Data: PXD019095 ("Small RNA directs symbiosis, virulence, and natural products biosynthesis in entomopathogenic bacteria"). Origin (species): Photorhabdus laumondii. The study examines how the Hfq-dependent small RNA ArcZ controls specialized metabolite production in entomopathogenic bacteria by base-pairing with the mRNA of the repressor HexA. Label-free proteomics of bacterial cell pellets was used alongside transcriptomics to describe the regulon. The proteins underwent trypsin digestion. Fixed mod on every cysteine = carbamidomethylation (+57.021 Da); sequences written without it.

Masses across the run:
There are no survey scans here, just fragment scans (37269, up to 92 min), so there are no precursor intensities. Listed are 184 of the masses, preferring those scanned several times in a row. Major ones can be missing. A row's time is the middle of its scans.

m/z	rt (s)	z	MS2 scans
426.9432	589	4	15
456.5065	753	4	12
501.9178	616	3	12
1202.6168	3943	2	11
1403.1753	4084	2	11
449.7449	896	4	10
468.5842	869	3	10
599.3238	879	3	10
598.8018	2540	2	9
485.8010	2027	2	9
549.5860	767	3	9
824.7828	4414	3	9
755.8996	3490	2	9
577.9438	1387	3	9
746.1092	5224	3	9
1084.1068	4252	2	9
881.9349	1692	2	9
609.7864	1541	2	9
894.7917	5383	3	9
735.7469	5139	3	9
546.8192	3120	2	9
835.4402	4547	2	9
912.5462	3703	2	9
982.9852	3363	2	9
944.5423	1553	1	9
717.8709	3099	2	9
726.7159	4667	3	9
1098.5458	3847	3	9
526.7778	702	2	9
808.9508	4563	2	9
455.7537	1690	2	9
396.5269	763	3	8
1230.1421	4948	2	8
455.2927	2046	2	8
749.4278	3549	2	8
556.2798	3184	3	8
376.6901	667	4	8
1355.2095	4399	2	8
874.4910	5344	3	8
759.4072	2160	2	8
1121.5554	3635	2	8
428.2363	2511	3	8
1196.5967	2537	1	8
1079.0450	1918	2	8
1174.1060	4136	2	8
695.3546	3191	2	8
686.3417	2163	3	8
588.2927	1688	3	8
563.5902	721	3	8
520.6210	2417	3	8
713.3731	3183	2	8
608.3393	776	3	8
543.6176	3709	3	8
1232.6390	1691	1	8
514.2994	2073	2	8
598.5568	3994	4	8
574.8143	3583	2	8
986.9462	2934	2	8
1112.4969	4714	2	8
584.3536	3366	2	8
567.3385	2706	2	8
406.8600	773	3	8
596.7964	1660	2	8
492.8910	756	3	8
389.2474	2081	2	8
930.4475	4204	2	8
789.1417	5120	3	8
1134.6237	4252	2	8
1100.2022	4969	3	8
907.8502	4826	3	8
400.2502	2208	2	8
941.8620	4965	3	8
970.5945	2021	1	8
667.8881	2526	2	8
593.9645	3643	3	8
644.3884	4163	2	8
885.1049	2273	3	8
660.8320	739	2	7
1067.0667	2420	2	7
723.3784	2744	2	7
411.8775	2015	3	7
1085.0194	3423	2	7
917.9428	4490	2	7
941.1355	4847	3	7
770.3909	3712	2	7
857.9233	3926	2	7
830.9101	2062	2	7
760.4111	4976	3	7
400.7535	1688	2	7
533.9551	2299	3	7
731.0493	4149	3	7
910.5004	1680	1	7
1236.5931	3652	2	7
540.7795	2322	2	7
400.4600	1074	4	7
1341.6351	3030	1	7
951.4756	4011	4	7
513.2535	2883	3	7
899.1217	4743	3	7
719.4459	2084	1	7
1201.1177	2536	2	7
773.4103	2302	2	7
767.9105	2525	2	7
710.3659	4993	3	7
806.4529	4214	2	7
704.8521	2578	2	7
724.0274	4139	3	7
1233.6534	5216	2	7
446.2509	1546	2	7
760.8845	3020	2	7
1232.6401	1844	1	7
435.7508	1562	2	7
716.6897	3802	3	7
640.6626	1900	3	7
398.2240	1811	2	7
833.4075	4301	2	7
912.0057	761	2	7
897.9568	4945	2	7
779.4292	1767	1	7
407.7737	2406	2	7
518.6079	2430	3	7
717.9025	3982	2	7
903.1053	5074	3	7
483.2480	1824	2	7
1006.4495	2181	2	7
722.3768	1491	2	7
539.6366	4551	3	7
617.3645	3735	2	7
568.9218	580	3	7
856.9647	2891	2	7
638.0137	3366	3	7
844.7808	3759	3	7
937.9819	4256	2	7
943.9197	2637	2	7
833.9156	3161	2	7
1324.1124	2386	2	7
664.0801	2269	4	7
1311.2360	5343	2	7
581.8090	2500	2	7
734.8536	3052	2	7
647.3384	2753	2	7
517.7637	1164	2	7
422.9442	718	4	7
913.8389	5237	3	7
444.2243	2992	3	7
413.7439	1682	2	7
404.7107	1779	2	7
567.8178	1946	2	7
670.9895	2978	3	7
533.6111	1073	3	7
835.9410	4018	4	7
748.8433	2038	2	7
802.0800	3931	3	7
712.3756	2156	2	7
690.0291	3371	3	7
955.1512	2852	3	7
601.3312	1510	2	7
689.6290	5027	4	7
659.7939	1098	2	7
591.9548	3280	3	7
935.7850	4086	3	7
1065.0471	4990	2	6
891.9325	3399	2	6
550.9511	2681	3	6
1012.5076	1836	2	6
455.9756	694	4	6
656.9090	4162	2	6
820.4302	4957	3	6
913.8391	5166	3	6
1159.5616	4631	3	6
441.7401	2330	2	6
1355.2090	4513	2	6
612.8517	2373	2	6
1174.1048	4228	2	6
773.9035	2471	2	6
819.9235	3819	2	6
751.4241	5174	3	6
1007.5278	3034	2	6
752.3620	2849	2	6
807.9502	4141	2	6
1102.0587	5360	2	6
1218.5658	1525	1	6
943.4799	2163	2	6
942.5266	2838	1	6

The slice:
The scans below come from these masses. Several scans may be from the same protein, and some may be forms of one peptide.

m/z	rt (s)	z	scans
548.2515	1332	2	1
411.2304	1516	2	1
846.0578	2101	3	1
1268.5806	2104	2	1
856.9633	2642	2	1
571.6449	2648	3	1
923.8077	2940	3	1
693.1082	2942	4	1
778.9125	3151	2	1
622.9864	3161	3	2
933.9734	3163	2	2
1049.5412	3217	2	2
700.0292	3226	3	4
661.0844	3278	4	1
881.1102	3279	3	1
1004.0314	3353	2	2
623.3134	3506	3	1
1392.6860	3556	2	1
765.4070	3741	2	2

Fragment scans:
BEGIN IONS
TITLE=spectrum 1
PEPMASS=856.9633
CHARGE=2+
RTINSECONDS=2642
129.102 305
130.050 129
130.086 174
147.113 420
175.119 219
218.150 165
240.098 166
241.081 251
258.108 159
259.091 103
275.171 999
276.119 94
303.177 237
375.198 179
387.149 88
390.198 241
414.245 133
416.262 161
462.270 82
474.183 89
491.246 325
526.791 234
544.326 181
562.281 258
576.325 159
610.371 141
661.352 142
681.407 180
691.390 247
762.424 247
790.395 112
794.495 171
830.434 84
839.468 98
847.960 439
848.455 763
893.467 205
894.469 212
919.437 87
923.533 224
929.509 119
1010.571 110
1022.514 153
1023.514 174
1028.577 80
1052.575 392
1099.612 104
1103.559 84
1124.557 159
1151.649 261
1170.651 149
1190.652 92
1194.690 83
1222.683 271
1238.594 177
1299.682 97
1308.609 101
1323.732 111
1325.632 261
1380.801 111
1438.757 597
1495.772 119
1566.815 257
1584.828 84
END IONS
Possible identities:
- RGSLPVALEEVATDGAK (confidence 99%)
Protein: Aldehyde-alcohol dehydrogenase (adhE, A0A6L9JRQ6)
Annotation: 147.113 y1 +K, 218.150 y2 +A, 275.171 y3 +G, 390.198 y4 +D, 491.246 y5 +T, 562.281 y6 +A, 661.352 y7 +V, 790.395 y8 +E, 919.437 y9 +E, 1103.559 y11 +AL, 1299.682 y13 +PV, 414.245 b4, 610.371 b6 +PV, 681.407 b7 +A, 794.495 b8 +L, 923.533 b9 +E, 462.270 b9^2+, 1052.575 b10 +E, 526.791 b10^2+, 1151.649 b11 +V, 576.325 b11^2+, 1222.683 b12 +A, 1323.732 b13 +T, 1438.757 b14 +D, 1495.772 b15 +G, 1566.815 b16 +A, 129.102 y1-18, 130.086 y1-17, 1194.690 a12, 847.960 prec-18^2+, 848.455 prec-17^2+, 241.081 int. EE-18, 259.091 int. EE

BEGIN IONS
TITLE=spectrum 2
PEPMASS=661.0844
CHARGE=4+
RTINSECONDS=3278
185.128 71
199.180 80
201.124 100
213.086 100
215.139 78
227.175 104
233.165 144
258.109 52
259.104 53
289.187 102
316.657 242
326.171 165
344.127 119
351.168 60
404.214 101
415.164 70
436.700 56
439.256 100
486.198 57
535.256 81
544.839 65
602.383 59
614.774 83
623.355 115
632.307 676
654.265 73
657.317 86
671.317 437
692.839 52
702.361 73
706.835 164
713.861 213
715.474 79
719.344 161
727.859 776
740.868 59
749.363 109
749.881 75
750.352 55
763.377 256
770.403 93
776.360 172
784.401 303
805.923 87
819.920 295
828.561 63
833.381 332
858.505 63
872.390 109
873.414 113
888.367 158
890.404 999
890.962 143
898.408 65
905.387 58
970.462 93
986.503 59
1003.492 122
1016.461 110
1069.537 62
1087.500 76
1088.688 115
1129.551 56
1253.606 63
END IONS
Possible identities:
- GAEQMHSFKPDIIIALGGGSPMDAAK (confidence 99%)
Protein: Aldehyde-alcohol dehydrogenase (adhE, A0A6L9JRQ6)
Annotation: 289.187 y3 +AAK, 404.214 y4 +D, 535.256 y5 +M, 632.307 y6 +P, 316.657 y6^2+, 719.344 y7 +S, 776.360 y8 +G, 833.381 y9 +G, 890.404 y10 +G, 1003.492 y11 +L, 258.109 b3 +GAE, 654.265 b6 +QMH, 888.367 b8 +SF, 1016.461 b9 +K, 614.774 b11^2+ +PD, 671.317 b12^2+ +I, 727.859 b13^2+ +I, 784.401 b14^2+ +I, 819.920 b15^2+ +A, 201.124 y2-17, 351.168 y7-18^2+, 872.390 y10-18, 436.700 y10-18^2+, 185.128 int. IA, 199.180 int. II-28, 213.086 int. PD, 227.175 int. II, 259.104 int. GGGS, 326.171 int. PDI, 344.127 int. PMD, 415.164 int. PMDA, 439.256 int. PDII, 486.198 int. PMDAA

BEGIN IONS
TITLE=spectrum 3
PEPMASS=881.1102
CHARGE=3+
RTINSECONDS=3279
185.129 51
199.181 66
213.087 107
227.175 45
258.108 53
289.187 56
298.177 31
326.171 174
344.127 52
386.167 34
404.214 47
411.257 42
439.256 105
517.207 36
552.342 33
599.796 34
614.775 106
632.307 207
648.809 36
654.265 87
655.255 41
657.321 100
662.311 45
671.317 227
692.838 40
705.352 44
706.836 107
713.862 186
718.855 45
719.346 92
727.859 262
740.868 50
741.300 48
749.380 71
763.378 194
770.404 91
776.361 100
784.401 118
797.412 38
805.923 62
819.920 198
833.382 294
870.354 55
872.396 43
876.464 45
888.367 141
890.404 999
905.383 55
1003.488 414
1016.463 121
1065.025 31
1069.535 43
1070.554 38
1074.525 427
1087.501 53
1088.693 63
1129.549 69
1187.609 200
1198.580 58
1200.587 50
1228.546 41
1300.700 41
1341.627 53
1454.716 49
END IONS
Same neutral mass as scan 2, at another charge and at about the same time. Recurring here: scan 2's y3, y4, y6, y7, y8, y9, y10 and y11.
Possible identities:
- GAEQMHSFKPDIIIALGGGSPMDAAK (confidence 99%)
Protein: Aldehyde-alcohol dehydrogenase (adhE, A0A6L9JRQ6)
Annotation: 289.187 y3 +AAK, 404.214 y4 +D, 632.307 y6 +PM, 719.346 y7 +S, 776.361 y8 +G, 833.382 y9 +G, 890.404 y10 +G, 1003.488 y11 +L, 1074.525 y12 +A, 1187.609 y13 +I, 1300.700 y14 +I, 258.108 b3 +GAE, 386.167 b4 +Q, 517.207 b5 +M, 654.265 b6 +H, 741.300 b7 +S, 888.367 b8 +F, 1016.463 b9 +K, 1228.546 b11 +PD, 614.775 b11^2+, 1341.627 b12 +I, 671.317 b12^2+, 1454.716 b13 +I, 727.859 b13^2+, 784.401 b14^2+ +I, 819.920 b15^2+ +A, 876.464 b16^2+ +L, 872.396 y10-18, 870.354 b8-18, 662.311 b12-18^2+, 718.855 b13-18^2+, 185.129 int. IA, 199.181 int. II-28, 213.087 int. PD, 227.175 int. II, 326.171 int. PDI, 344.127 int. PMD, 439.256 int. PDII, 552.342 int. PDIII

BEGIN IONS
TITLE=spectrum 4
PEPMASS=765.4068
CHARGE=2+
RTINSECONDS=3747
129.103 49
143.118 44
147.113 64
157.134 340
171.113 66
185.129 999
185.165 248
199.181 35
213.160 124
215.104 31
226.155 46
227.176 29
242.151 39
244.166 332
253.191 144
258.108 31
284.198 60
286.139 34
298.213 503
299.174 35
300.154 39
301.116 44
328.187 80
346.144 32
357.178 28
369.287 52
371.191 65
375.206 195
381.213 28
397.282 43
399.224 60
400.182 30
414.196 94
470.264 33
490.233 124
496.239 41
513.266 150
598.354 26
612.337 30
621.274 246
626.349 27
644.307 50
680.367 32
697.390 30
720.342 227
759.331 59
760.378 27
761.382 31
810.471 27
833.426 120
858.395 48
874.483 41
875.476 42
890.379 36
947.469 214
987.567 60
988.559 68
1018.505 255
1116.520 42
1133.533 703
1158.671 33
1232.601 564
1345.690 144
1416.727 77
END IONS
Possible identities:
- IAIVDANLVMDMPK (confidence 99%)
Protein: Aldehyde-alcohol dehydrogenase (adhE, A0A6L9JRQ6)
Annotation: 147.113 y1 +K, 244.166 y2 +P, 375.206 y3 +M, 490.233 y4 +D, 621.274 y5 +M, 720.342 y6 +V, 833.426 y7 +L, 947.469 y8 +N, 1018.505 y9 +A, 1133.533 y10 +D, 1232.601 y11 +V, 1345.690 y12 +I, 1416.727 y13 +A, 185.129 b2 +IA, 298.213 b3 +I, 397.282 b4 +V, 697.390 b7 +DAN, 810.471 b8 +L, 129.103 y1-18, 226.155 y2-18, 680.367 b7-17, 157.134 a2, 369.287 a4, 185.165 int. IV-28, 213.160 int. IV, 215.104 int. VD, 284.198 int. AIV, 286.139 int. VDA, 299.174 int. ANL, 301.116 int. DAN, 328.187 int. IVD, 346.144 int. VMD, 399.224 int. AIVD, 400.182 int. VDAN, 414.196 int. DANL

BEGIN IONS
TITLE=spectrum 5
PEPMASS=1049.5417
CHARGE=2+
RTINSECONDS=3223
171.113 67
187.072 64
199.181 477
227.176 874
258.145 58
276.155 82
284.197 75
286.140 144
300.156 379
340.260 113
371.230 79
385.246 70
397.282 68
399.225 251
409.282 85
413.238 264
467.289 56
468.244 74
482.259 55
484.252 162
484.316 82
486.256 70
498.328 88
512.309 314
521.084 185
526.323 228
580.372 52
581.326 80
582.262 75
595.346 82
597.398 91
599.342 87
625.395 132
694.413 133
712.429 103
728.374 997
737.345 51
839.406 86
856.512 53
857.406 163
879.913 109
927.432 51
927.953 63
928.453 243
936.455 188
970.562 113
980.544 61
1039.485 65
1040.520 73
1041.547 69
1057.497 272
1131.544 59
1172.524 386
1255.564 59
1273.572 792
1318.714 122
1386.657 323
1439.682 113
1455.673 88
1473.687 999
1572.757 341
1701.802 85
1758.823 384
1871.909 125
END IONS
Possible identities:
- ILIGEVSLTDEAEPFAHEK (confidence 99%)
Protein: Aldehyde-alcohol dehydrogenase (adhE, A0A6L9JRQ6)
Annotation: 276.155 y2 +EK, 484.252 y4 +AH, 728.374 y6 +PF, 928.453 y8 +AE, 1057.497 y9 +E, 1172.524 y10 +D, 1273.572 y11 +T, 1386.657 y12 +L, 1473.687 y13 +S, 737.345 y13^2+, 1572.757 y14 +V, 1701.802 y15 +E, 1758.823 y16 +G, 879.913 y16^2+, 1871.909 y17 +I, 936.455 y17^2+, 227.176 b2 +IL, 340.260 b3 +I, 397.282 b4 +G, 526.323 b5 +E, 625.395 b6 +V, 712.429 b7 +S, 258.145 y2-18, 839.406 y7-18, 1039.485 y9-18, 1255.564 y11-18, 1455.673 y13-18, 694.413 b7-18, 199.181 a2, 498.328 a5, 597.398 a6, 171.113 int. IG, 187.072 int. GE, 284.197 int. LIG, 286.140 int. GEV, 300.156 int. IGE, 399.225 int. IGEV, 413.238 int. LIGE, 582.262 int. PFAHE

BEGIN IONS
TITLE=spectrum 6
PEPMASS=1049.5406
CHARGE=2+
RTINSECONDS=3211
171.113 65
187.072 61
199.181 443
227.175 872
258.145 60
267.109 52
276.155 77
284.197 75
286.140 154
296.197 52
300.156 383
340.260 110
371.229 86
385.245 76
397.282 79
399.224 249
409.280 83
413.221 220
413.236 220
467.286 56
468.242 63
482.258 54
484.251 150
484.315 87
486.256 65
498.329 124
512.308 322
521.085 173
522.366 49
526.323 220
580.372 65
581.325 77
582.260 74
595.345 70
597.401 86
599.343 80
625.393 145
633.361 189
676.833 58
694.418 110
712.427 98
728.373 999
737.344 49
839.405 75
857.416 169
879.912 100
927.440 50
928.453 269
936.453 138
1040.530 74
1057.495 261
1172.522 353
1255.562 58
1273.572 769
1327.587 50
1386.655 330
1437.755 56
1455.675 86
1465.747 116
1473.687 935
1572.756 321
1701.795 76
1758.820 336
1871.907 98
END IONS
Same precursor as scan 5 and at about the same time. Recurring here: scan 5's y13, y13^2+, y14, y15, y16, y16^2+, y17 and y17^2+.
Possible identities:
- ILIGEVSLTDEAEPFAHEK (confidence 99%)
Protein: Aldehyde-alcohol dehydrogenase (adhE, A0A6L9JRQ6)
Annotation: 276.155 y2 +EK, 484.251 y4 +AH, 728.373 y6 +PF, 857.416 y7 +E, 928.453 y8 +A, 1057.495 y9 +E, 1172.522 y10 +D, 1273.572 y11 +T, 1386.655 y12 +L, 1473.687 y13 +S, 737.344 y13^2+, 1572.756 y14 +V, 1701.795 y15 +E, 1758.820 y16 +G, 879.912 y16^2+, 1871.907 y17 +I, 936.453 y17^2+, 227.175 b2 +IL, 340.260 b3 +I, 397.282 b4 +G, 526.323 b5 +E, 625.393 b6 +V, 712.427 b7 +S, 258.145 y2-18, 839.405 y7-18, 1255.562 y11-18, 1455.675 y13-18, 694.418 b7-18, 199.181 a2, 498.329 a5, 597.401 a6, 1040.530 prec-18^2+, 171.113 int. IG, 187.072 int. GE, 267.109 int. HE, 284.197 int. LIG, 286.140 int. GEV, 300.156 int. IGE, 399.224 int. IGEV, 413.236 int. LIGE, 582.260 int. PFAHE

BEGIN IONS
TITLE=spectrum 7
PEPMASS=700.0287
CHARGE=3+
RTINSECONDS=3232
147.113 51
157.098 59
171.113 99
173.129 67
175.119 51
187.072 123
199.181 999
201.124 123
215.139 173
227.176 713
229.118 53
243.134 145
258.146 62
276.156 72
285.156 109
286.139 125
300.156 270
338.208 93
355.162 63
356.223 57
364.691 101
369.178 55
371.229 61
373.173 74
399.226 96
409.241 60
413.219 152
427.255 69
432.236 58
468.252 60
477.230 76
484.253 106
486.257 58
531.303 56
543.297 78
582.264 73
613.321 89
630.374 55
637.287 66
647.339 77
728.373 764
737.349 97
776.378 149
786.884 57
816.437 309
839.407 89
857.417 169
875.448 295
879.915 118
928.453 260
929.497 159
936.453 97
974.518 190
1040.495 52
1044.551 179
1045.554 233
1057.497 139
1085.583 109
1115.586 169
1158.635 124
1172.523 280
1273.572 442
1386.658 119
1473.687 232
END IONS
Same neutral mass as scan 6, in a different charge state and at about the same time. Recurring here: scan 6's y9, y10, y11, y12, y13, y13^2+, y16^2+ and y17^2+.
Possible identities:
- ILIGEVSLTDEAEPFAHEK (confidence 99%)
Protein: Aldehyde-alcohol dehydrogenase (adhE, A0A6L9JRQ6)
Annotation: 147.113 y1 +K, 276.156 y2 +E, 413.219 y3 +H, 484.253 y4 +A, 728.373 y6 +PF, 364.691 y6^2+, 857.417 y7 +E, 928.453 y8 +A, 1057.497 y9 +E, 1172.523 y10 +D, 1273.572 y11 +T, 637.287 y11^2+, 1386.658 y12 +L, 1473.687 y13 +S, 737.349 y13^2+, 786.884 y14^2+ +V, 879.915 y16^2+ +GE, 936.453 y17^2+ +I, 227.176 b2 +IL, 258.146 y2-18, 839.407 y7-18, 199.181 a2, 171.113 int. IG, 173.129 int. SL-28, 187.072 int. GE, 201.124 int. SL, 215.139 int. LT, 229.118 int. EV, 286.139 int. GEV, 300.156 int. IGE, 373.173 int. GEVS, 399.226 int. IGEV, 582.264 int. PFAHE

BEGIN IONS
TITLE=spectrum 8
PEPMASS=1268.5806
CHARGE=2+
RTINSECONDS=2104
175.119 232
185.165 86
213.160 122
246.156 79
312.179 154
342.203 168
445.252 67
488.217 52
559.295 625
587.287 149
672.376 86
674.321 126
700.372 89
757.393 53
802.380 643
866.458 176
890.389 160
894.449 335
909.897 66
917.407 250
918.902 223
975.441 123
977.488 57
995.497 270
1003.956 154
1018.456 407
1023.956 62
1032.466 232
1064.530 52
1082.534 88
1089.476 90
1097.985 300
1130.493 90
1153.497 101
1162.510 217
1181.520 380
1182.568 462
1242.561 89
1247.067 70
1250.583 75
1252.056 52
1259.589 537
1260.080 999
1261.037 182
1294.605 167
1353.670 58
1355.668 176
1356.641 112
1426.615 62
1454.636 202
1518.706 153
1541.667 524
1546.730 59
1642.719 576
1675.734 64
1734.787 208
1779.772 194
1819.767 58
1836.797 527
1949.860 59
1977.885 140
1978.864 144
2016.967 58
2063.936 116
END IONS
Possible identities:
- LVEMGGIGHTSCLYTDQDNQAAR (confidence 99%)
Protein: Aldehyde-alcohol dehydrogenase (adhE, A0A6L9JRQ6)
Annotation: 175.119 y1 +R, 246.156 y2 +A, 445.252 y4 +QA, 559.295 y5 +N, 674.321 y6 +D, 802.380 y7 +Q, 917.407 y8 +D, 1018.456 y9 +T, 1181.520 y10 +Y, 1294.605 y11 +L, 1454.636 y12 +C, 1541.667 y13 +S, 1642.719 y14 +T, 1779.772 y15 +H, 890.389 y15^2+, 1836.797 y16 +G, 918.902 y16^2+, 975.441 y17^2+ +I, 1003.956 y18^2+ +G, 2063.936 y19 +G, 1032.466 y19^2+, 1097.985 y20^2+ +M, 1162.510 y21^2+ +E, 213.160 b2 +LV, 342.203 b3 +E, 587.287 b6 +MGG, 700.372 b7 +I, 757.393 b8 +G, 894.449 b9 +H, 995.497 b10 +T, 1082.534 b11 +S, 1242.561 b12 +C, 1518.706 b14 +LY, 1734.787 b16 +TD, 1977.885 b18 +QD, 1819.767 y16-17, 909.897 y16-18^2+, 1023.956 y19-17^2+, 1089.476 y20-17^2+, 1153.497 y21-18^2+, 977.488 b10-18, 1064.530 b11-18, 185.165 a2, 672.376 a7, 866.458 a9, 1949.860 a18, 1259.589 prec-18^2+, 1260.080 prec-17^2+, 1978.864 b18 isotope

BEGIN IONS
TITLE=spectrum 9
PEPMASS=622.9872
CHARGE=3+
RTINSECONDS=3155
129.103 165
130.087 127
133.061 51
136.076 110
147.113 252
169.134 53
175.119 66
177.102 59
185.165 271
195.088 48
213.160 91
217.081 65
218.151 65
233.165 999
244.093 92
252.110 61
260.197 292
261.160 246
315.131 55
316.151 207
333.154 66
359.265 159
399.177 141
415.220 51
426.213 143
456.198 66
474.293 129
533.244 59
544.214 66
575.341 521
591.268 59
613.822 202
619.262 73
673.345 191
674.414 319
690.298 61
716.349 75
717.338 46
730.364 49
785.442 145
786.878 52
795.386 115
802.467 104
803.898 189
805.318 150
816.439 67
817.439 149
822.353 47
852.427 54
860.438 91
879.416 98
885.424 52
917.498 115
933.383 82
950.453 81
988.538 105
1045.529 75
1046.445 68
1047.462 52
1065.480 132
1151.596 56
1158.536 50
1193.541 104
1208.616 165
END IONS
Possible identities:
- FLFNHGYADQVTDVLK (confidence 99%)
Protein: Aldehyde-alcohol dehydrogenase (adhE, A0A6L9JRQ6)
Annotation: 147.113 y1 +K, 260.197 y2 +L, 359.265 y3 +V, 474.293 y4 +D, 575.341 y5 +T, 674.414 y6 +V, 802.467 y7 +Q, 917.498 y8 +D, 988.538 y9 +A, 1151.596 y10 +Y, 1208.616 y11 +G, 673.345 y12^2+ +H, 730.364 y13^2+ +N, 803.898 y14^2+ +F, 860.438 y15^2+ +L, 261.160 b2 +FL, 716.349 b6, 879.416 b7 +Y, 950.453 b8 +A, 1065.480 b9 +D, 533.244 b9^2+, 1193.541 b10 +Q, 129.103 y1-18, 130.087 y1-17, 785.442 y7-17, 1047.462 b9-18, 233.165 a2, 185.165 int. VL-28, 195.088 int. HG, 213.160 int. VL, 217.081 int. TD, 244.093 int. DQ, 252.110 int. NH, 315.131 int. ADQ, 316.151 int. VTD, 399.177 int. FNH, 415.220 int. VTDV, 456.198 int. FNHG, 136.076 immonium Y

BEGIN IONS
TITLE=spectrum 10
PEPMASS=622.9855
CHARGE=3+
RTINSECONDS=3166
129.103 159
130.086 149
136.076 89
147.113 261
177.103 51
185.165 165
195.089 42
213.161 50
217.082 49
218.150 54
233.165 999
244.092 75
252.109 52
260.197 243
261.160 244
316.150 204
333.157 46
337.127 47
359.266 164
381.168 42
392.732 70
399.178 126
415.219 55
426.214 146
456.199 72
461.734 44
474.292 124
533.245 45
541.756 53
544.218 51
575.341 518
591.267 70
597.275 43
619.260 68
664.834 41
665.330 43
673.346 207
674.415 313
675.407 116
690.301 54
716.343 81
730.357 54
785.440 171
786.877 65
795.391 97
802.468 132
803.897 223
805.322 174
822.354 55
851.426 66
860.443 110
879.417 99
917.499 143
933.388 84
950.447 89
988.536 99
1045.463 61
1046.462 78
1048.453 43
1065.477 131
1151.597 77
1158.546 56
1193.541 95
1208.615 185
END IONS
The same precursor as scan 9 and at about the same time. Recurring here: that scan's y8, y9, y10, y11, y12^2+, y13^2+, y14^2+ and y15^2+.
Possible identities:
- FLFNHGYADQVTDVLK (confidence 99%)
Protein: Aldehyde-alcohol dehydrogenase (adhE, A0A6L9JRQ6)
Annotation: 147.113 y1 +K, 260.197 y2 +L, 359.266 y3 +V, 474.292 y4 +D, 575.341 y5 +T, 674.415 y6 +V, 802.468 y7 +Q, 917.499 y8 +D, 988.536 y9 +A, 1151.597 y10 +Y, 1208.615 y11 +G, 673.346 y12^2+ +H, 730.357 y13^2+ +N, 803.897 y14^2+ +F, 860.443 y15^2+ +L, 261.160 b2 +FL, 716.343 b6, 879.417 b7 +Y, 950.447 b8 +A, 1065.477 b9 +D, 533.245 b9^2+, 1193.541 b10 +Q, 597.275 b10^2+, 129.103 y1-18, 130.086 y1-17, 785.440 y7-17, 392.732 y7-18^2+, 664.834 y12-17^2+, 851.426 y15-18^2+, 1048.453 b9-17, 233.165 a2, 185.165 int. VL-28, 195.089 int. HG, 213.161 int. VL, 217.082 int. TD, 244.092 int. DQ, 252.109 int. NH, 316.150 int. VTD, 399.178 int. FNH, 415.219 int. VTDV, 456.199 int. FNHG, 136.076 immonium Y, 665.330 y12-17^2+ isotope, 675.407 y6 isotope

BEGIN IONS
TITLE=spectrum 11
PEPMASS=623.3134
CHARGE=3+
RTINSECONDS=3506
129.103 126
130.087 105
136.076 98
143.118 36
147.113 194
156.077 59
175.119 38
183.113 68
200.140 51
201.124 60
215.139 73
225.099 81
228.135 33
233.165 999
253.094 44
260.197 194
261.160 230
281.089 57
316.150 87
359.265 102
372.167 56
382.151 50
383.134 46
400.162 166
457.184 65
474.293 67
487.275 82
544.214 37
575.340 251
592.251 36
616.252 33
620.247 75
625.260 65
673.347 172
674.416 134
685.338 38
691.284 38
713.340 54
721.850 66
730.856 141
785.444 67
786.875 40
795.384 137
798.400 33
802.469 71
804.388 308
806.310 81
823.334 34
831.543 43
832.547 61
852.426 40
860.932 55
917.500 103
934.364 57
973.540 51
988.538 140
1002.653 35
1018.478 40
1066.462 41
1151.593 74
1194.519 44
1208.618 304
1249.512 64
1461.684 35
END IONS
Relative to scan 9, this peptide measures about 0.98 Da heavier. The peaks in common include that scan's y5, y6, y7, y8, y9, y10, y11 and y12^2+. Moved by the same mass, divided by the ion's charge: scan 9's b9 to 1066.462, b10 to 1194.519, y13^2+ to 730.856, y14^2+ to 804.388, y15^2+ to 860.932.
Possible identities:
- FLFN(deam)HGYADQVTDVLK (confidence 98%)
Protein: Aldehyde-alcohol dehydrogenase (adhE, A0A6L9JRQ6)
Annotation: 147.113 y1 +K, 260.197 y2 +L, 359.265 y3 +V, 474.293 y4 +D, 575.340 y5 +T, 674.416 y6 +V, 802.469 y7 +Q, 917.500 y8 +D, 988.538 y9 +A, 1151.593 y10 +Y, 1208.618 y11 +G, 673.347 y12^2+ +H, 730.856 y13^2+ +N(deam), 804.388 y14^2+ +F, 860.932 y15^2+ +L, 261.160 b2 +FL, 1066.462 b9, 1194.519 b10 +Q, 129.103 y1-18, 130.087 y1-17, 785.444 y7-17, 721.850 y13-18^2+, 795.384 y14-18^2+, 233.165 a2, 183.113 int. VT-18, 200.140 int. QV-28, 201.124 int. VT, 225.099 int. N(deam)H-28, 228.135 int. QV, 253.094 int. N(deam)H, 316.150 int. VTD, 400.162 int. FN(deam)H, 457.184 int. FN(deam)HG, 136.076 immonium Y

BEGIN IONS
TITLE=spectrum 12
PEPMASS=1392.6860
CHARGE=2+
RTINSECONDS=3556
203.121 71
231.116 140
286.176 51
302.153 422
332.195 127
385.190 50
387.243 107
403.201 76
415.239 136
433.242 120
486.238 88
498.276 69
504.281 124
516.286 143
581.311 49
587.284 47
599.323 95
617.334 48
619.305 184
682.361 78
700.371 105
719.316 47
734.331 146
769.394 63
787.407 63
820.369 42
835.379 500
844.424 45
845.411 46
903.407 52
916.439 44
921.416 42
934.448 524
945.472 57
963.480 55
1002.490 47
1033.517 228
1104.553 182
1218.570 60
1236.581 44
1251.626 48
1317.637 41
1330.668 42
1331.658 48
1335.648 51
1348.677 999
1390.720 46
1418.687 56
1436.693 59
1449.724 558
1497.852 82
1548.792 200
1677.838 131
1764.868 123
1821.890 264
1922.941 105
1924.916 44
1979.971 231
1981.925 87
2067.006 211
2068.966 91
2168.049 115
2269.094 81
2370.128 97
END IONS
Possible identities:
- MVAITTTSGTGSEVTPFAVVTDDATGQK (confidence 99%)
Protein: Aldehyde-alcohol dehydrogenase (adhE, A0A6L9JRQ6)
Annotation: 332.195 y3 +GQK, 433.242 y4 +T, 504.281 y5 +A, 619.305 y6 +D, 734.331 y7 +D, 835.379 y8 +T, 934.448 y9 +V, 1033.517 y10 +V, 1104.553 y11 +A, 1251.626 y12 +F, 1348.677 y13 +P, 1449.724 y14 +T, 1548.792 y15 +V, 1677.838 y16 +E, 1764.868 y17 +S, 1821.890 y18 +G, 1922.941 y19 +T, 1979.971 y20 +G, 2067.006 y21 +S, 2168.049 y22 +T, 2269.094 y23 +T, 2370.128 y24 +T, 231.116 b2 +MV, 302.153 b3 +A, 415.239 b4 +I, 516.286 b5 +T, 617.334 b6 +T, 963.480 b10, 1236.581 b13 +GSE, 1335.648 b14 +V, 1436.693 b15 +T, 916.439 y9-18, 1330.668 y13-18, 1331.658 y13-17, 498.276 b5-18, 599.323 b6-18, 700.371 b7-18, 787.407 b8-18, 844.424 b9-18, 945.472 b10-18, 1002.490 b11-18, 1218.570 b13-18, 1317.637 b14-18, 1418.687 b15-18, 203.121 a2, 387.243 a4, 286.176 int. AIT

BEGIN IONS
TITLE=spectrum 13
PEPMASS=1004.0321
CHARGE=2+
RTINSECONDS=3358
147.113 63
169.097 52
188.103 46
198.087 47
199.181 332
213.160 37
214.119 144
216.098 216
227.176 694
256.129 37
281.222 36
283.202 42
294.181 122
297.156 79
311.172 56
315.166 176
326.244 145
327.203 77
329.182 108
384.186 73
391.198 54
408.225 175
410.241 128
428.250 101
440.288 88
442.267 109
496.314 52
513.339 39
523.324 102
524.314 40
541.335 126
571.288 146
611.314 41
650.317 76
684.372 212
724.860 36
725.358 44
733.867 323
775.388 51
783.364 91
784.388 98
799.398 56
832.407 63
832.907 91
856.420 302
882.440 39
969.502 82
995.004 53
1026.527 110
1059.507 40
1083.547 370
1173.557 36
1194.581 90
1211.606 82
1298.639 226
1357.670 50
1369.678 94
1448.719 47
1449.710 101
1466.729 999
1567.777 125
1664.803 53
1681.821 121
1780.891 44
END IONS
Possible identities:
- ILVNTPASQGGIGDLYNFK (confidence 99%)
Protein: Aldehyde-alcohol dehydrogenase (adhE, A0A6L9JRQ6)
Annotation: 147.113 y1 +K, 294.181 y2 +F, 408.225 y3 +N, 571.288 y4 +Y, 684.372 y5 +L, 799.398 y6 +D, 856.420 y7 +G, 969.502 y8 +I, 1026.527 y9 +G, 1083.547 y10 +G, 1211.606 y11 +Q, 1298.639 y12 +S, 1369.678 y13 +A, 1466.729 y14 +P, 733.867 y14^2+, 1567.777 y15 +T, 784.388 y15^2+, 1681.821 y16 +N, 1780.891 y17 +V, 227.176 b2 +IL, 326.244 b3 +V, 440.288 b4 +N, 541.335 b5 +T, 391.198 y3-17, 1194.581 y11-17, 1448.719 y14-18, 1449.710 y14-17, 724.860 y14-18^2+, 725.358 y14-17^2+, 775.388 y15-18^2+, 1664.803 y16-17, 832.407 y16-18^2+, 832.907 y16-17^2+, 882.440 y17-17^2+, 523.324 b5-18, 524.314 b5-17, 199.181 a2, 513.339 a5, 169.097 int. PA, 188.103 int. NT-28, 198.087 int. NT-18, 213.160 int. LV, 214.119 int. VN, 216.098 int. NT, 256.129 int. PAS, 297.156 int. VNT-18, 315.166 int. VNT, 327.203 int. LVN, 384.186 int. NTPA, 428.250 int. LVNT

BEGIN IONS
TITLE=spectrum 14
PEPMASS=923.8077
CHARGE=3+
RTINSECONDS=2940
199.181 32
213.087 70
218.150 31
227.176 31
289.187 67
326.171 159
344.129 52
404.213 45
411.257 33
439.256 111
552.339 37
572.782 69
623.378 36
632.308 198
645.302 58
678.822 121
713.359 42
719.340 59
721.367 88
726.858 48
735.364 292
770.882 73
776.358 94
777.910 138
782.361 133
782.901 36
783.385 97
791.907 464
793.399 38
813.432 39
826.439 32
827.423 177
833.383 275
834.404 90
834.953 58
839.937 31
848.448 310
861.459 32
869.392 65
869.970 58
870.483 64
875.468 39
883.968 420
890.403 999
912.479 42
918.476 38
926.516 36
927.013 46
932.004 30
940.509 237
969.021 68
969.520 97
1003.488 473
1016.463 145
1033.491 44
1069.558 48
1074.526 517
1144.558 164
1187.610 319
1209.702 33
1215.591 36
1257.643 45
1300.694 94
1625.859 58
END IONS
Relative to scan 3, this peptide measures about 128.09 Da heavier. Recurring here: scan 3's y7, y8, y9, y10, y11, y12, y13 and y14. Moved by the same mass: that scan's b5 to 645.302 (b6 here), b6 to 782.361 (b7 here), b7 to 869.392 (b8 here), b8 to 1016.463 (b9 here), b9 to 1144.558 (b10 here).
Possible identities:
- KGAEQMHSFKPDIIIALGGGSPMDAAK (confidence 99%)
Protein: Aldehyde-alcohol dehydrogenase (adhE, A0A6L9JRQ6)
Annotation: 218.150 y2 +AK, 289.187 y3 +A, 404.213 y4 +D, 632.308 y6 +PM, 719.340 y7 +S, 776.358 y8 +G, 833.383 y9 +G, 890.403 y10 +G, 1003.488 y11 +L, 1074.526 y12 +A, 1187.610 y13 +I, 1300.694 y14 +I, 1625.859 y17 +PDI, 813.432 y17^2+, 645.302 b6, 782.361 b7 +H, 869.392 b8 +S, 1016.463 b9 +F, 1144.558 b10 +K, 572.782 b10^2+, 678.822 b12^2+ +PD, 735.364 b13^2+ +I, 791.907 b14^2+ +I, 848.448 b15^2+ +I, 883.968 b16^2+ +A, 940.509 b17^2+ +L, 969.021 b18^2+ +G, 1069.558 b21^2+ +GGS, 726.858 b13-17^2+, 782.901 b14-18^2+, 839.937 b15-17^2+, 932.004 b17-17^2+, 199.181 int. II-28, 213.087 int. PD, 227.176 int. II, 326.171 int. PDI, 344.129 int. PMD, 439.256 int. PDII, 552.339 int. PDIII, 623.378 int. PDIIIA, 969.520 b18^2+ isotope

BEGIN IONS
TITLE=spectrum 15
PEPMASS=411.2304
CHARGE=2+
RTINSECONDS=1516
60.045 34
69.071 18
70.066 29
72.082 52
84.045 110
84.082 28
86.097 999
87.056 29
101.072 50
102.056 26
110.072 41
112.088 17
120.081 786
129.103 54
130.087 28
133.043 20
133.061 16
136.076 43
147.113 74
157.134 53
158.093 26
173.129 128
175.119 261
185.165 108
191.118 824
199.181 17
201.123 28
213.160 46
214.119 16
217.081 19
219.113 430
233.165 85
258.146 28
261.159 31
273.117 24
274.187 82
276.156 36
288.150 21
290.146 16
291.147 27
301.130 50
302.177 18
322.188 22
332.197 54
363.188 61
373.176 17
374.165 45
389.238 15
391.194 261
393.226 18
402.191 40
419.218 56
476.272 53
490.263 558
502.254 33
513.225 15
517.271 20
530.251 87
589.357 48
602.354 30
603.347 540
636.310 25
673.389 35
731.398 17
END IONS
Possible identities:
- AFIVTDR (confidence 99%)
Protein: Aldehyde-alcohol dehydrogenase (adhE, A0A6L9JRQ6)
Annotation: 175.119 y1 +R, 290.146 y2 +D, 391.194 y3 +T, 490.263 y4 +V, 603.347 y5 +I, 302.177 y5^2+, 219.113 b2 +AF, 332.197 b3 +I, 158.093 y1-17, 273.117 y2-17, 374.165 y3-17, 191.118 a2, 173.129 int. VT-28, 185.165 int. IV-28, 201.123 int. VT, 213.160 int. IV, 217.081 int. TD, 233.165 int. FI-28, 261.159 int. FI, 72.082 immonium V, 86.097 immonium L/I, 112.088 immonium R-17, 120.081 immonium F

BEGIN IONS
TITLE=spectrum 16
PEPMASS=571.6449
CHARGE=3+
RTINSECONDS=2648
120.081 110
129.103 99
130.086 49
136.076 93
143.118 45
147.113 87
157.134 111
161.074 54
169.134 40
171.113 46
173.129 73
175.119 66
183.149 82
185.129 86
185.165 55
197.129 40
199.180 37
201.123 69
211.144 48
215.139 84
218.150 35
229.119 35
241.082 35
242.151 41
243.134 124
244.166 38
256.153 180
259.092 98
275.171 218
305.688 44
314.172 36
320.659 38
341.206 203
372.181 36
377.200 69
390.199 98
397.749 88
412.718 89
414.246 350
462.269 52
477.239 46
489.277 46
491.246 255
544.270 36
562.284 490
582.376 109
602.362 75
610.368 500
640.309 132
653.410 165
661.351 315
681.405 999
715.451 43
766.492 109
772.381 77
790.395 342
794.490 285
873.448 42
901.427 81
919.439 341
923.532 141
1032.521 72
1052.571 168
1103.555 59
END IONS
The same neutral mass as scan 1, at another charge and at about the same time. Recurring here: that scan's y3, y4, y5, y6, y7, y8, y9 and y11.
Possible identities:
- RGSLPVALEEVATDGAK (confidence 99%)
Protein: Aldehyde-alcohol dehydrogenase (adhE, A0A6L9JRQ6)
Annotation: 147.113 y1 +K, 218.150 y2 +A, 275.171 y3 +G, 390.199 y4 +D, 491.246 y5 +T, 562.284 y6 +A, 661.351 y7 +V, 790.395 y8 +E, 919.439 y9 +E, 1032.521 y10 +L, 1103.555 y11 +A, 414.246 b4, 256.153 b5^2+ +P, 610.368 b6 +V, 305.688 b6^2+, 681.405 b7 +A, 341.206 b7^2+, 794.490 b8 +L, 397.749 b8^2+, 923.532 b9 +E, 462.269 b9^2+, 1052.571 b10 +E, 129.103 y1-18, 130.086 y1-17, 201.123 y2-17, 544.270 y6-18, 772.381 y8-18, 901.427 y9-18, 582.376 a6, 653.410 a7, 766.492 a8, 143.118 int. VA-28, 157.134 int. AL-28, 169.134 int. PV-28, 171.113 int. VA, 183.149 int. LP-28, 185.129 int. AL, 197.129 int. PV, 211.144 int. LP, 215.139 int. LE-28, 229.119 int. EV, 241.082 int. EE-18, 243.134 int. LE, 259.092 int. EE, 314.172 int. ALE, 372.181 int. LEE

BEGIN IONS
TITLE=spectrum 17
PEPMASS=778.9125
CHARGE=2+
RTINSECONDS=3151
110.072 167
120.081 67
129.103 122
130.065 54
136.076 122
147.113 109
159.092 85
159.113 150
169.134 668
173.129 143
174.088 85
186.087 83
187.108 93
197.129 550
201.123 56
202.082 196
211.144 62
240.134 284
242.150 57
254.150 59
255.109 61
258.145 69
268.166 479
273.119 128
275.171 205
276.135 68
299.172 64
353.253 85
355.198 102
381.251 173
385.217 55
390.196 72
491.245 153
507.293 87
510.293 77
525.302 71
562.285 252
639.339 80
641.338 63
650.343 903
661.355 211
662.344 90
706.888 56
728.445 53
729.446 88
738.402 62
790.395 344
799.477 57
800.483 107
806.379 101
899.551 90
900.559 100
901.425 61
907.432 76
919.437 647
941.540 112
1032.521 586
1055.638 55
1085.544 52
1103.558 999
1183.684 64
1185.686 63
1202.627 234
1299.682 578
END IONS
Against scan 1, this peptide measures about 156.10 Da lighter. The peaks in common include that scan's y4, y5, y6, y7, y8, y9, y11 and y13. Shifted by that mass: scan 1's b4 to 258.145 (b3 here), b7 to 525.302 (b6 here).
Possible identities:
- GSLPVALEEVATDGAK (confidence 99%)
Protein: Aldehyde-alcohol dehydrogenase (adhE, A0A6L9JRQ6)
Annotation: 147.113 y1 +K, 275.171 y3 +GA, 390.196 y4 +D, 491.245 y5 +T, 562.285 y6 +A, 661.355 y7 +V, 790.395 y8 +E, 919.437 y9 +E, 1032.521 y10 +L, 1103.558 y11 +A, 1202.627 y12 +V, 1299.682 y13 +P, 650.343 y13^2+, 706.888 y14^2+ +L, 258.145 b3 +GSL, 355.198 b4 +P, 525.302 b6 +VA, 129.103 y1-18, 201.123 y2-17, 901.425 y9-18, 1085.544 y11-18, 641.338 y13-18^2+, 240.134 b3-18, 507.293 b6-18, 169.134 int. PV-28, 197.129 int. PV, 211.144 int. LP, 268.166 int. PVA, 381.251 int. LPVA, 510.293 int. PVALE, 639.339 int. PVALEE
Likely also present: NSAASIGQLYDALHAPETHDTLCWNTDTGSGGYTHK (5+), giving 202.082 b2, 273.119 b3, 385.217 y3, 806.379 y8, 907.432 y9

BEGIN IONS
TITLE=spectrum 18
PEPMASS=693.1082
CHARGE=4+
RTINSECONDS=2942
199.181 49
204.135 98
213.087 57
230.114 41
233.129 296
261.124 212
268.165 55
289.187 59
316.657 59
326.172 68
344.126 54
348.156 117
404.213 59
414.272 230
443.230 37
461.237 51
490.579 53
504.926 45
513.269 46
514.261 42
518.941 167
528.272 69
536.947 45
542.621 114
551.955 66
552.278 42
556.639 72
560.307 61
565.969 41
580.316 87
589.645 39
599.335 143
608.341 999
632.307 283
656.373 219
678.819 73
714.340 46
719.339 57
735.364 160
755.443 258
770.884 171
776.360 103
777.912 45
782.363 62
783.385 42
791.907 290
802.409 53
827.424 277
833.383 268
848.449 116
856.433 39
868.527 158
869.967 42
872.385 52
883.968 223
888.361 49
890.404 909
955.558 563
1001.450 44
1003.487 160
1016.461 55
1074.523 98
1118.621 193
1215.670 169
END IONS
Same neutral mass as scan 14, in a different charge state and at about the same time. The peaks in common include that scan's y4, y6, y7, y8, y9, y10, y11 and y12.
Possible identities:
- KGAEQMHSFKPDIIIALGGGSPMDAAK (confidence 99%)
Protein: Aldehyde-alcohol dehydrogenase (adhE, A0A6L9JRQ6)
Annotation: 289.187 y3 +AAK, 404.213 y4 +D, 632.307 y6 +PM, 316.657 y6^2+, 719.339 y7 +S, 776.360 y8 +G, 833.383 y9 +G, 890.404 y10 +G, 1003.487 y11 +L, 1074.523 y12 +A, 514.261 b5, 782.363 b7 +MH, 1016.461 b9 +SF, 678.819 b12^2+ +KPD, 735.364 b13^2+ +I, 490.579 b13^3+, 791.907 b14^2+ +I, 528.272 b14^3+, 848.449 b15^2+ +I, 565.969 b15^3+, 883.968 b16^2+ +A, 589.645 b16^3+, 872.385 y10-18, 326.172 int. PDI, 344.126 int. PMD
Likely also present: GLPYSLVNQPLGK (2+), giving 204.135 y2, 268.165 b3, 414.272 y4, 656.373 y6, 755.443 y7, 868.527 y8, 955.558 y9, 1118.621 y10, 1215.670 y11

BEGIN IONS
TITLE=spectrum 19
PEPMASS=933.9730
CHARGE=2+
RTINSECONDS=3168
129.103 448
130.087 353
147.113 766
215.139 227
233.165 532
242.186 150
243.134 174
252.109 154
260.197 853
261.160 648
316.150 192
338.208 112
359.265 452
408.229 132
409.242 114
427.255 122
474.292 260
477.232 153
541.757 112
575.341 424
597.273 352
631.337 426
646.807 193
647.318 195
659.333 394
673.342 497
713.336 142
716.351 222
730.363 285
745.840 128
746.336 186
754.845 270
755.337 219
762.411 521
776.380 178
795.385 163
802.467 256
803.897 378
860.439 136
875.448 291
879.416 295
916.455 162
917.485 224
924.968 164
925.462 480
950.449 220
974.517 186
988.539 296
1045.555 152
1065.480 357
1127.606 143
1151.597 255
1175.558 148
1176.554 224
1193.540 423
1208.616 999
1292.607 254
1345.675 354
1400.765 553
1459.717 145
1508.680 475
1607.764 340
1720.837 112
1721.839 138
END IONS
The same neutral mass as scan 10, in a different charge state and at about the same time. The peaks in common include scan 10's y7, y9, y10, y11, y12^2+, y13^2+, y14^2+ and y15^2+.
Possible identities:
- FLFNHGYADQVTDVLK (confidence 99%)
Protein: Aldehyde-alcohol dehydrogenase (adhE, A0A6L9JRQ6)
Annotation: 147.113 y1 +K, 260.197 y2 +L, 359.265 y3 +V, 474.292 y4 +D, 575.341 y5 +T, 802.467 y7 +QV, 988.539 y9 +AD, 1151.597 y10 +Y, 1208.616 y11 +G, 1345.675 y12 +H, 673.342 y12^2+, 1459.717 y13 +N, 730.363 y13^2+, 803.897 y14^2+ +F, 860.439 y15^2+ +L, 261.160 b2 +FL, 408.229 b3 +F, 659.333 b5 +NH, 716.351 b6 +G, 879.416 b7 +Y, 950.449 b8 +A, 1065.480 b9 +D, 1193.540 b10 +Q, 597.273 b10^2+, 1292.607 b11 +V, 646.807 b11^2+, 1508.680 b13 +TD, 754.845 b13^2+, 1607.764 b14 +V, 1720.837 b15 +L, 129.103 y1-18, 130.087 y1-17, 242.186 y2-18, 745.840 b13-18^2+, 746.336 b13-17^2+, 233.165 a2, 631.337 a5, 924.968 prec-18^2+, 925.462 prec-17^2+, 252.109 int. NH, 316.150 int. VTD, 647.318 b11^2+ isotope, 755.337 b13^2+ isotope, 1721.839 b15 isotope

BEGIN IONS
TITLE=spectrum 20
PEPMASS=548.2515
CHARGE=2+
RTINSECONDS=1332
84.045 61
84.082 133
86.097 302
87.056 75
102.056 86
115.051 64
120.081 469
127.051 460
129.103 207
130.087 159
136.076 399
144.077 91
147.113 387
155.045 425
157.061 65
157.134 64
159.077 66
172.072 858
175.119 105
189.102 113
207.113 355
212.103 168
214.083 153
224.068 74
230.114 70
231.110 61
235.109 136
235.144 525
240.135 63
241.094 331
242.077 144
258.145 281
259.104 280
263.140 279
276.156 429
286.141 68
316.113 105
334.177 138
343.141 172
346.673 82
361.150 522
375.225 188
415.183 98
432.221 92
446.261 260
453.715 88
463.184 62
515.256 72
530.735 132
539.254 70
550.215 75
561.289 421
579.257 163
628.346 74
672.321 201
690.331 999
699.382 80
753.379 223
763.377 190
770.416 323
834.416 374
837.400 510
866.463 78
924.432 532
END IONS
Possible identities:
- GNSFEDAVEK (confidence 99%)
Protein: Aldehyde-alcohol dehydrogenase (adhE, A0A6L9JRQ6)
Annotation: 147.113 y1 +K, 276.156 y2 +E, 375.225 y3 +V, 446.261 y4 +A, 561.289 y5 +D, 690.331 y6 +E, 837.400 y7 +F, 924.432 y8 +S, 172.072 b2 +GN, 259.104 b3 +S, 129.103 y1-18, 130.087 y1-17, 258.145 y2-18, 672.321 y6-18, 453.715 y8-18^2+, 155.045 b2-17, 241.094 b3-18, 242.077 b3-17, 144.077 a2, 231.110 a3, 207.113 int. SF-28, 235.109 int. SF, 286.141 int. DAV, 316.113 int. EDA, 415.183 int. EDAV, 463.184 int. FEDA, 84.045 immonium E-18, 84.082 immonium K-17, 87.056 immonium N, 102.056 immonium E, 120.081 immonium F
Likely also present: VYAAIM(ox)AADR (2+), giving 175.119 y1, 263.140 b2, 334.177 b3, 432.221 y4, 579.257 y5, 763.377 y7, 834.416 y8

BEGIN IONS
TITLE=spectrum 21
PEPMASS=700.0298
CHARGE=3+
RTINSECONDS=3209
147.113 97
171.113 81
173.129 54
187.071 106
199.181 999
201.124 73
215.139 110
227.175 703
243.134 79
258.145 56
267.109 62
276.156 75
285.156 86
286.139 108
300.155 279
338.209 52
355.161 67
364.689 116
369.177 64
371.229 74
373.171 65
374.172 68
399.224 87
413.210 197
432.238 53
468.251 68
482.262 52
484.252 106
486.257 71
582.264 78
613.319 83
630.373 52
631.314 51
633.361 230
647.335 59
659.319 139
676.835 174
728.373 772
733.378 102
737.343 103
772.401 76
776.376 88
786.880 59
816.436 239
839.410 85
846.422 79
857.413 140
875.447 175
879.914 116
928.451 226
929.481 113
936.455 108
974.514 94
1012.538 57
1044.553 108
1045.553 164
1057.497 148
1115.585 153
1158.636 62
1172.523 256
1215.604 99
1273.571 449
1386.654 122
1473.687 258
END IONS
The same neutral mass as scan 6, at another charge and at about the same time. The peaks in common include scan 6's y9, y10, y11, y12, y13, y13^2+, y16^2+ and y17^2+.
Possible identities:
- ILIGEVSLTDEAEPFAHEK (confidence 99%)
Protein: Aldehyde-alcohol dehydrogenase (adhE, A0A6L9JRQ6)
Annotation: 147.113 y1 +K, 276.156 y2 +E, 413.210 y3 +H, 484.252 y4 +A, 631.314 y5 +F, 728.373 y6 +P, 364.689 y6^2+, 857.413 y7 +E, 928.451 y8 +A, 1057.497 y9 +E, 1172.523 y10 +D, 1273.571 y11 +T, 1386.654 y12 +L, 1473.687 y13 +S, 737.343 y13^2+, 786.880 y14^2+ +V, 879.914 y16^2+ +GE, 936.455 y17^2+ +I, 227.175 b2 +IL, 258.145 y2-18, 839.410 y7-18, 199.181 a2, 171.113 int. IG, 173.129 int. SL-28, 187.071 int. GE, 201.124 int. SL, 215.139 int. LT, 267.109 int. HE, 286.139 int. GEV, 300.155 int. IGE, 373.171 int. GEVS, 374.172 int. EPF, 399.224 int. IGEV, 582.264 int. PFAHE
Likely also present: EILAVVEAVSNEK (2+), giving 243.134 b2, 647.335 y6, 776.376 y7, 875.447 y8, 974.514 y9, 1045.553 y10, 1158.636 y11

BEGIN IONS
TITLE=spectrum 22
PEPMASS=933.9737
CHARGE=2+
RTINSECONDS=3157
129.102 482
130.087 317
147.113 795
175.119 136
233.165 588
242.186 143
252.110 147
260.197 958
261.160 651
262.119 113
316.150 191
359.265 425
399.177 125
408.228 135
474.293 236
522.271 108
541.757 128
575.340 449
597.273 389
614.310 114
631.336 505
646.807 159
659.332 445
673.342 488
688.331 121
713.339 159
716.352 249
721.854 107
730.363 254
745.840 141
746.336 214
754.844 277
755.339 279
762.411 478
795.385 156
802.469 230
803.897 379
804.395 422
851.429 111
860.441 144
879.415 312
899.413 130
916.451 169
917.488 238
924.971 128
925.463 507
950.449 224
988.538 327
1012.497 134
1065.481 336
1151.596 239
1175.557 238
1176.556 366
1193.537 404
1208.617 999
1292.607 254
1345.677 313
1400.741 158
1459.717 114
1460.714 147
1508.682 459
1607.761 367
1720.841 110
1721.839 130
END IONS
Same precursor as scan 19 and at about the same time. The peaks in common include scan 19's y10, y11, y12, y12^2+, y13, y13^2+, y14^2+ and y15^2+.
Possible identities:
- FLFNHGYADQVTDVLK (confidence 99%)
Protein: Aldehyde-alcohol dehydrogenase (adhE, A0A6L9JRQ6)
Annotation: 147.113 y1 +K, 260.197 y2 +L, 359.265 y3 +V, 474.293 y4 +D, 575.340 y5 +T, 802.469 y7 +QV, 917.488 y8 +D, 988.538 y9 +A, 1151.596 y10 +Y, 1208.617 y11 +G, 1345.677 y12 +H, 673.342 y12^2+, 1459.717 y13 +N, 730.363 y13^2+, 803.897 y14^2+ +F, 860.441 y15^2+ +L, 261.160 b2 +FL, 408.228 b3 +F, 522.271 b4 +N, 659.332 b5 +H, 716.352 b6 +G, 879.415 b7 +Y, 950.449 b8 +A, 1065.481 b9 +D, 1193.537 b10 +Q, 597.273 b10^2+, 1292.607 b11 +V, 646.807 b11^2+, 1508.682 b13 +TD, 754.844 b13^2+, 1607.761 b14 +V, 1720.841 b15 +L, 129.102 y1-18, 130.087 y1-17, 242.186 y2-18, 721.854 y13-17^2+, 851.429 y15-18^2+, 688.331 b12-18^2+, 745.840 b13-18^2+, 746.336 b13-17^2+, 233.165 a2, 631.336 a5, 924.971 prec-18^2+, 925.463 prec-17^2+, 252.110 int. NH, 262.119 int. FN, 316.150 int. VTD, 399.177 int. FNH, 755.339 b13^2+ isotope, 804.395 y14^2+ isotope, 1460.714 y13 isotope, 1721.839 b15 isotope

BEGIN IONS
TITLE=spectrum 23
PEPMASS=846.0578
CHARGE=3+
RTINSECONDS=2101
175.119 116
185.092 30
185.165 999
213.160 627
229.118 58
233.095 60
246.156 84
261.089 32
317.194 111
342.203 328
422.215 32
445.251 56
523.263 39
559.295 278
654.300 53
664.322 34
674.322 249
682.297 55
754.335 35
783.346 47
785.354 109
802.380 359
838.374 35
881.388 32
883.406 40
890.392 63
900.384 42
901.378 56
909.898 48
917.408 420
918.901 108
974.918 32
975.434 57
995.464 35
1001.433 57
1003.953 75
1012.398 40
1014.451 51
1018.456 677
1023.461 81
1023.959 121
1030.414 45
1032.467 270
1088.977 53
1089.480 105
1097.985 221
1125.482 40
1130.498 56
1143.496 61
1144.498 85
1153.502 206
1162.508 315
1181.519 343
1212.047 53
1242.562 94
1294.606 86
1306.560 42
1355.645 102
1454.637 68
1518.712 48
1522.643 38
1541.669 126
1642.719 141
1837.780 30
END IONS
Same neutral mass as scan 8, at another charge and at about the same time. Recurring here: that scan's y14, y15^2+, y16^2+, y17^2+, y18^2+, y19^2+, y20^2+ and y21^2+.
Possible identities:
- LVEMGGIGHTSCLYTDQDNQAAR (confidence 99%)
Protein: Aldehyde-alcohol dehydrogenase (adhE, A0A6L9JRQ6)
Annotation: 175.119 y1 +R, 246.156 y2 +A, 317.194 y3 +A, 445.251 y4 +Q, 559.295 y5 +N, 674.322 y6 +D, 802.380 y7 +Q, 917.408 y8 +D, 1018.456 y9 +T, 1181.519 y10 +Y, 1294.606 y11 +L, 1454.637 y12 +C, 1541.669 y13 +S, 1642.719 y14 +T, 890.392 y15^2+ +H, 918.901 y16^2+ +G, 975.434 y17^2+ +I, 1003.953 y18^2+ +G, 1032.467 y19^2+ +G, 1097.985 y20^2+ +M, 1162.508 y21^2+ +E, 1212.047 y22^2+ +V, 213.160 b2 +LV, 342.203 b3 +E, 1242.562 b12, 1355.645 b13 +L, 1518.712 b14 +Y, 785.354 y7-17, 900.384 y8-17, 1001.433 y9-17, 881.388 y15-18^2+, 909.898 y16-18^2+, 1023.461 y19-18^2+, 1023.959 y19-17^2+, 1088.977 y20-18^2+, 1089.480 y20-17^2+, 1153.502 y21-18^2+, 185.165 a2, 229.118 int. VE, 233.095 int. EM-28, 261.089 int. EM

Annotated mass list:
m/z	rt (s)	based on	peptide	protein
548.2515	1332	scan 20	GNSFEDAVEK	adhE
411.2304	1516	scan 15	AFIVTDR	adhE
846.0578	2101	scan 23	LVEMGGIGHTSCLYTDQDNQAAR	adhE
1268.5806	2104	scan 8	LVEMGGIGHTSCLYTDQDNQAAR	adhE
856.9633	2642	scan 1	RGSLPVALEEVATDGAK	adhE
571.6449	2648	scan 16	RGSLPVALEEVATDGAK	adhE
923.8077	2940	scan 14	KGAEQMHSFKPDIIIALGGGSPMDAAK	adhE
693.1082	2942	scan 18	KGAEQMHSFKPDIIIALGGGSPMDAAK	adhE
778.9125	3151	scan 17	GSLPVALEEVATDGAK	adhE
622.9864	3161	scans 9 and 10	FLFNHGYADQVTDVLK	adhE
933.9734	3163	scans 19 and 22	FLFNHGYADQVTDVLK	adhE
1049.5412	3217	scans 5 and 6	ILIGEVSLTDEAEPFAHEK	adhE
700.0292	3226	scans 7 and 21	ILIGEVSLTDEAEPFAHEK	adhE
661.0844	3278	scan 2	GAEQMHSFKPDIIIALGGGSPMDAAK	adhE
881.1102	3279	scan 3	GAEQMHSFKPDIIIALGGGSPMDAAK	adhE
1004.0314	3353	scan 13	ILVNTPASQGGIGDLYNFK	adhE
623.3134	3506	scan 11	FLFN(deam)HGYADQVTDVLK	adhE
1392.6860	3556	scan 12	MVAITTTSGTGSEVTPFAVVTDDATGQK	adhE
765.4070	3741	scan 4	IAIVDANLVMDMPK	adhE

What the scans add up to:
- Scans 1, 2, 3, 4, 5, 6, 7, 8, 9, 10, 11, 12, 13, 14, 15, 16, 17, 18, 19, 20, 21, 22 and 23: 12 peptides of Aldehyde-alcohol dehydrogenase (adhE, A0A6L9JRQ6). These scans cover residues 318-336, 346-355, 359-381, 394-412, 464-480, 482-504, 527-553, 592-619 and 631-644 of its 877 residues.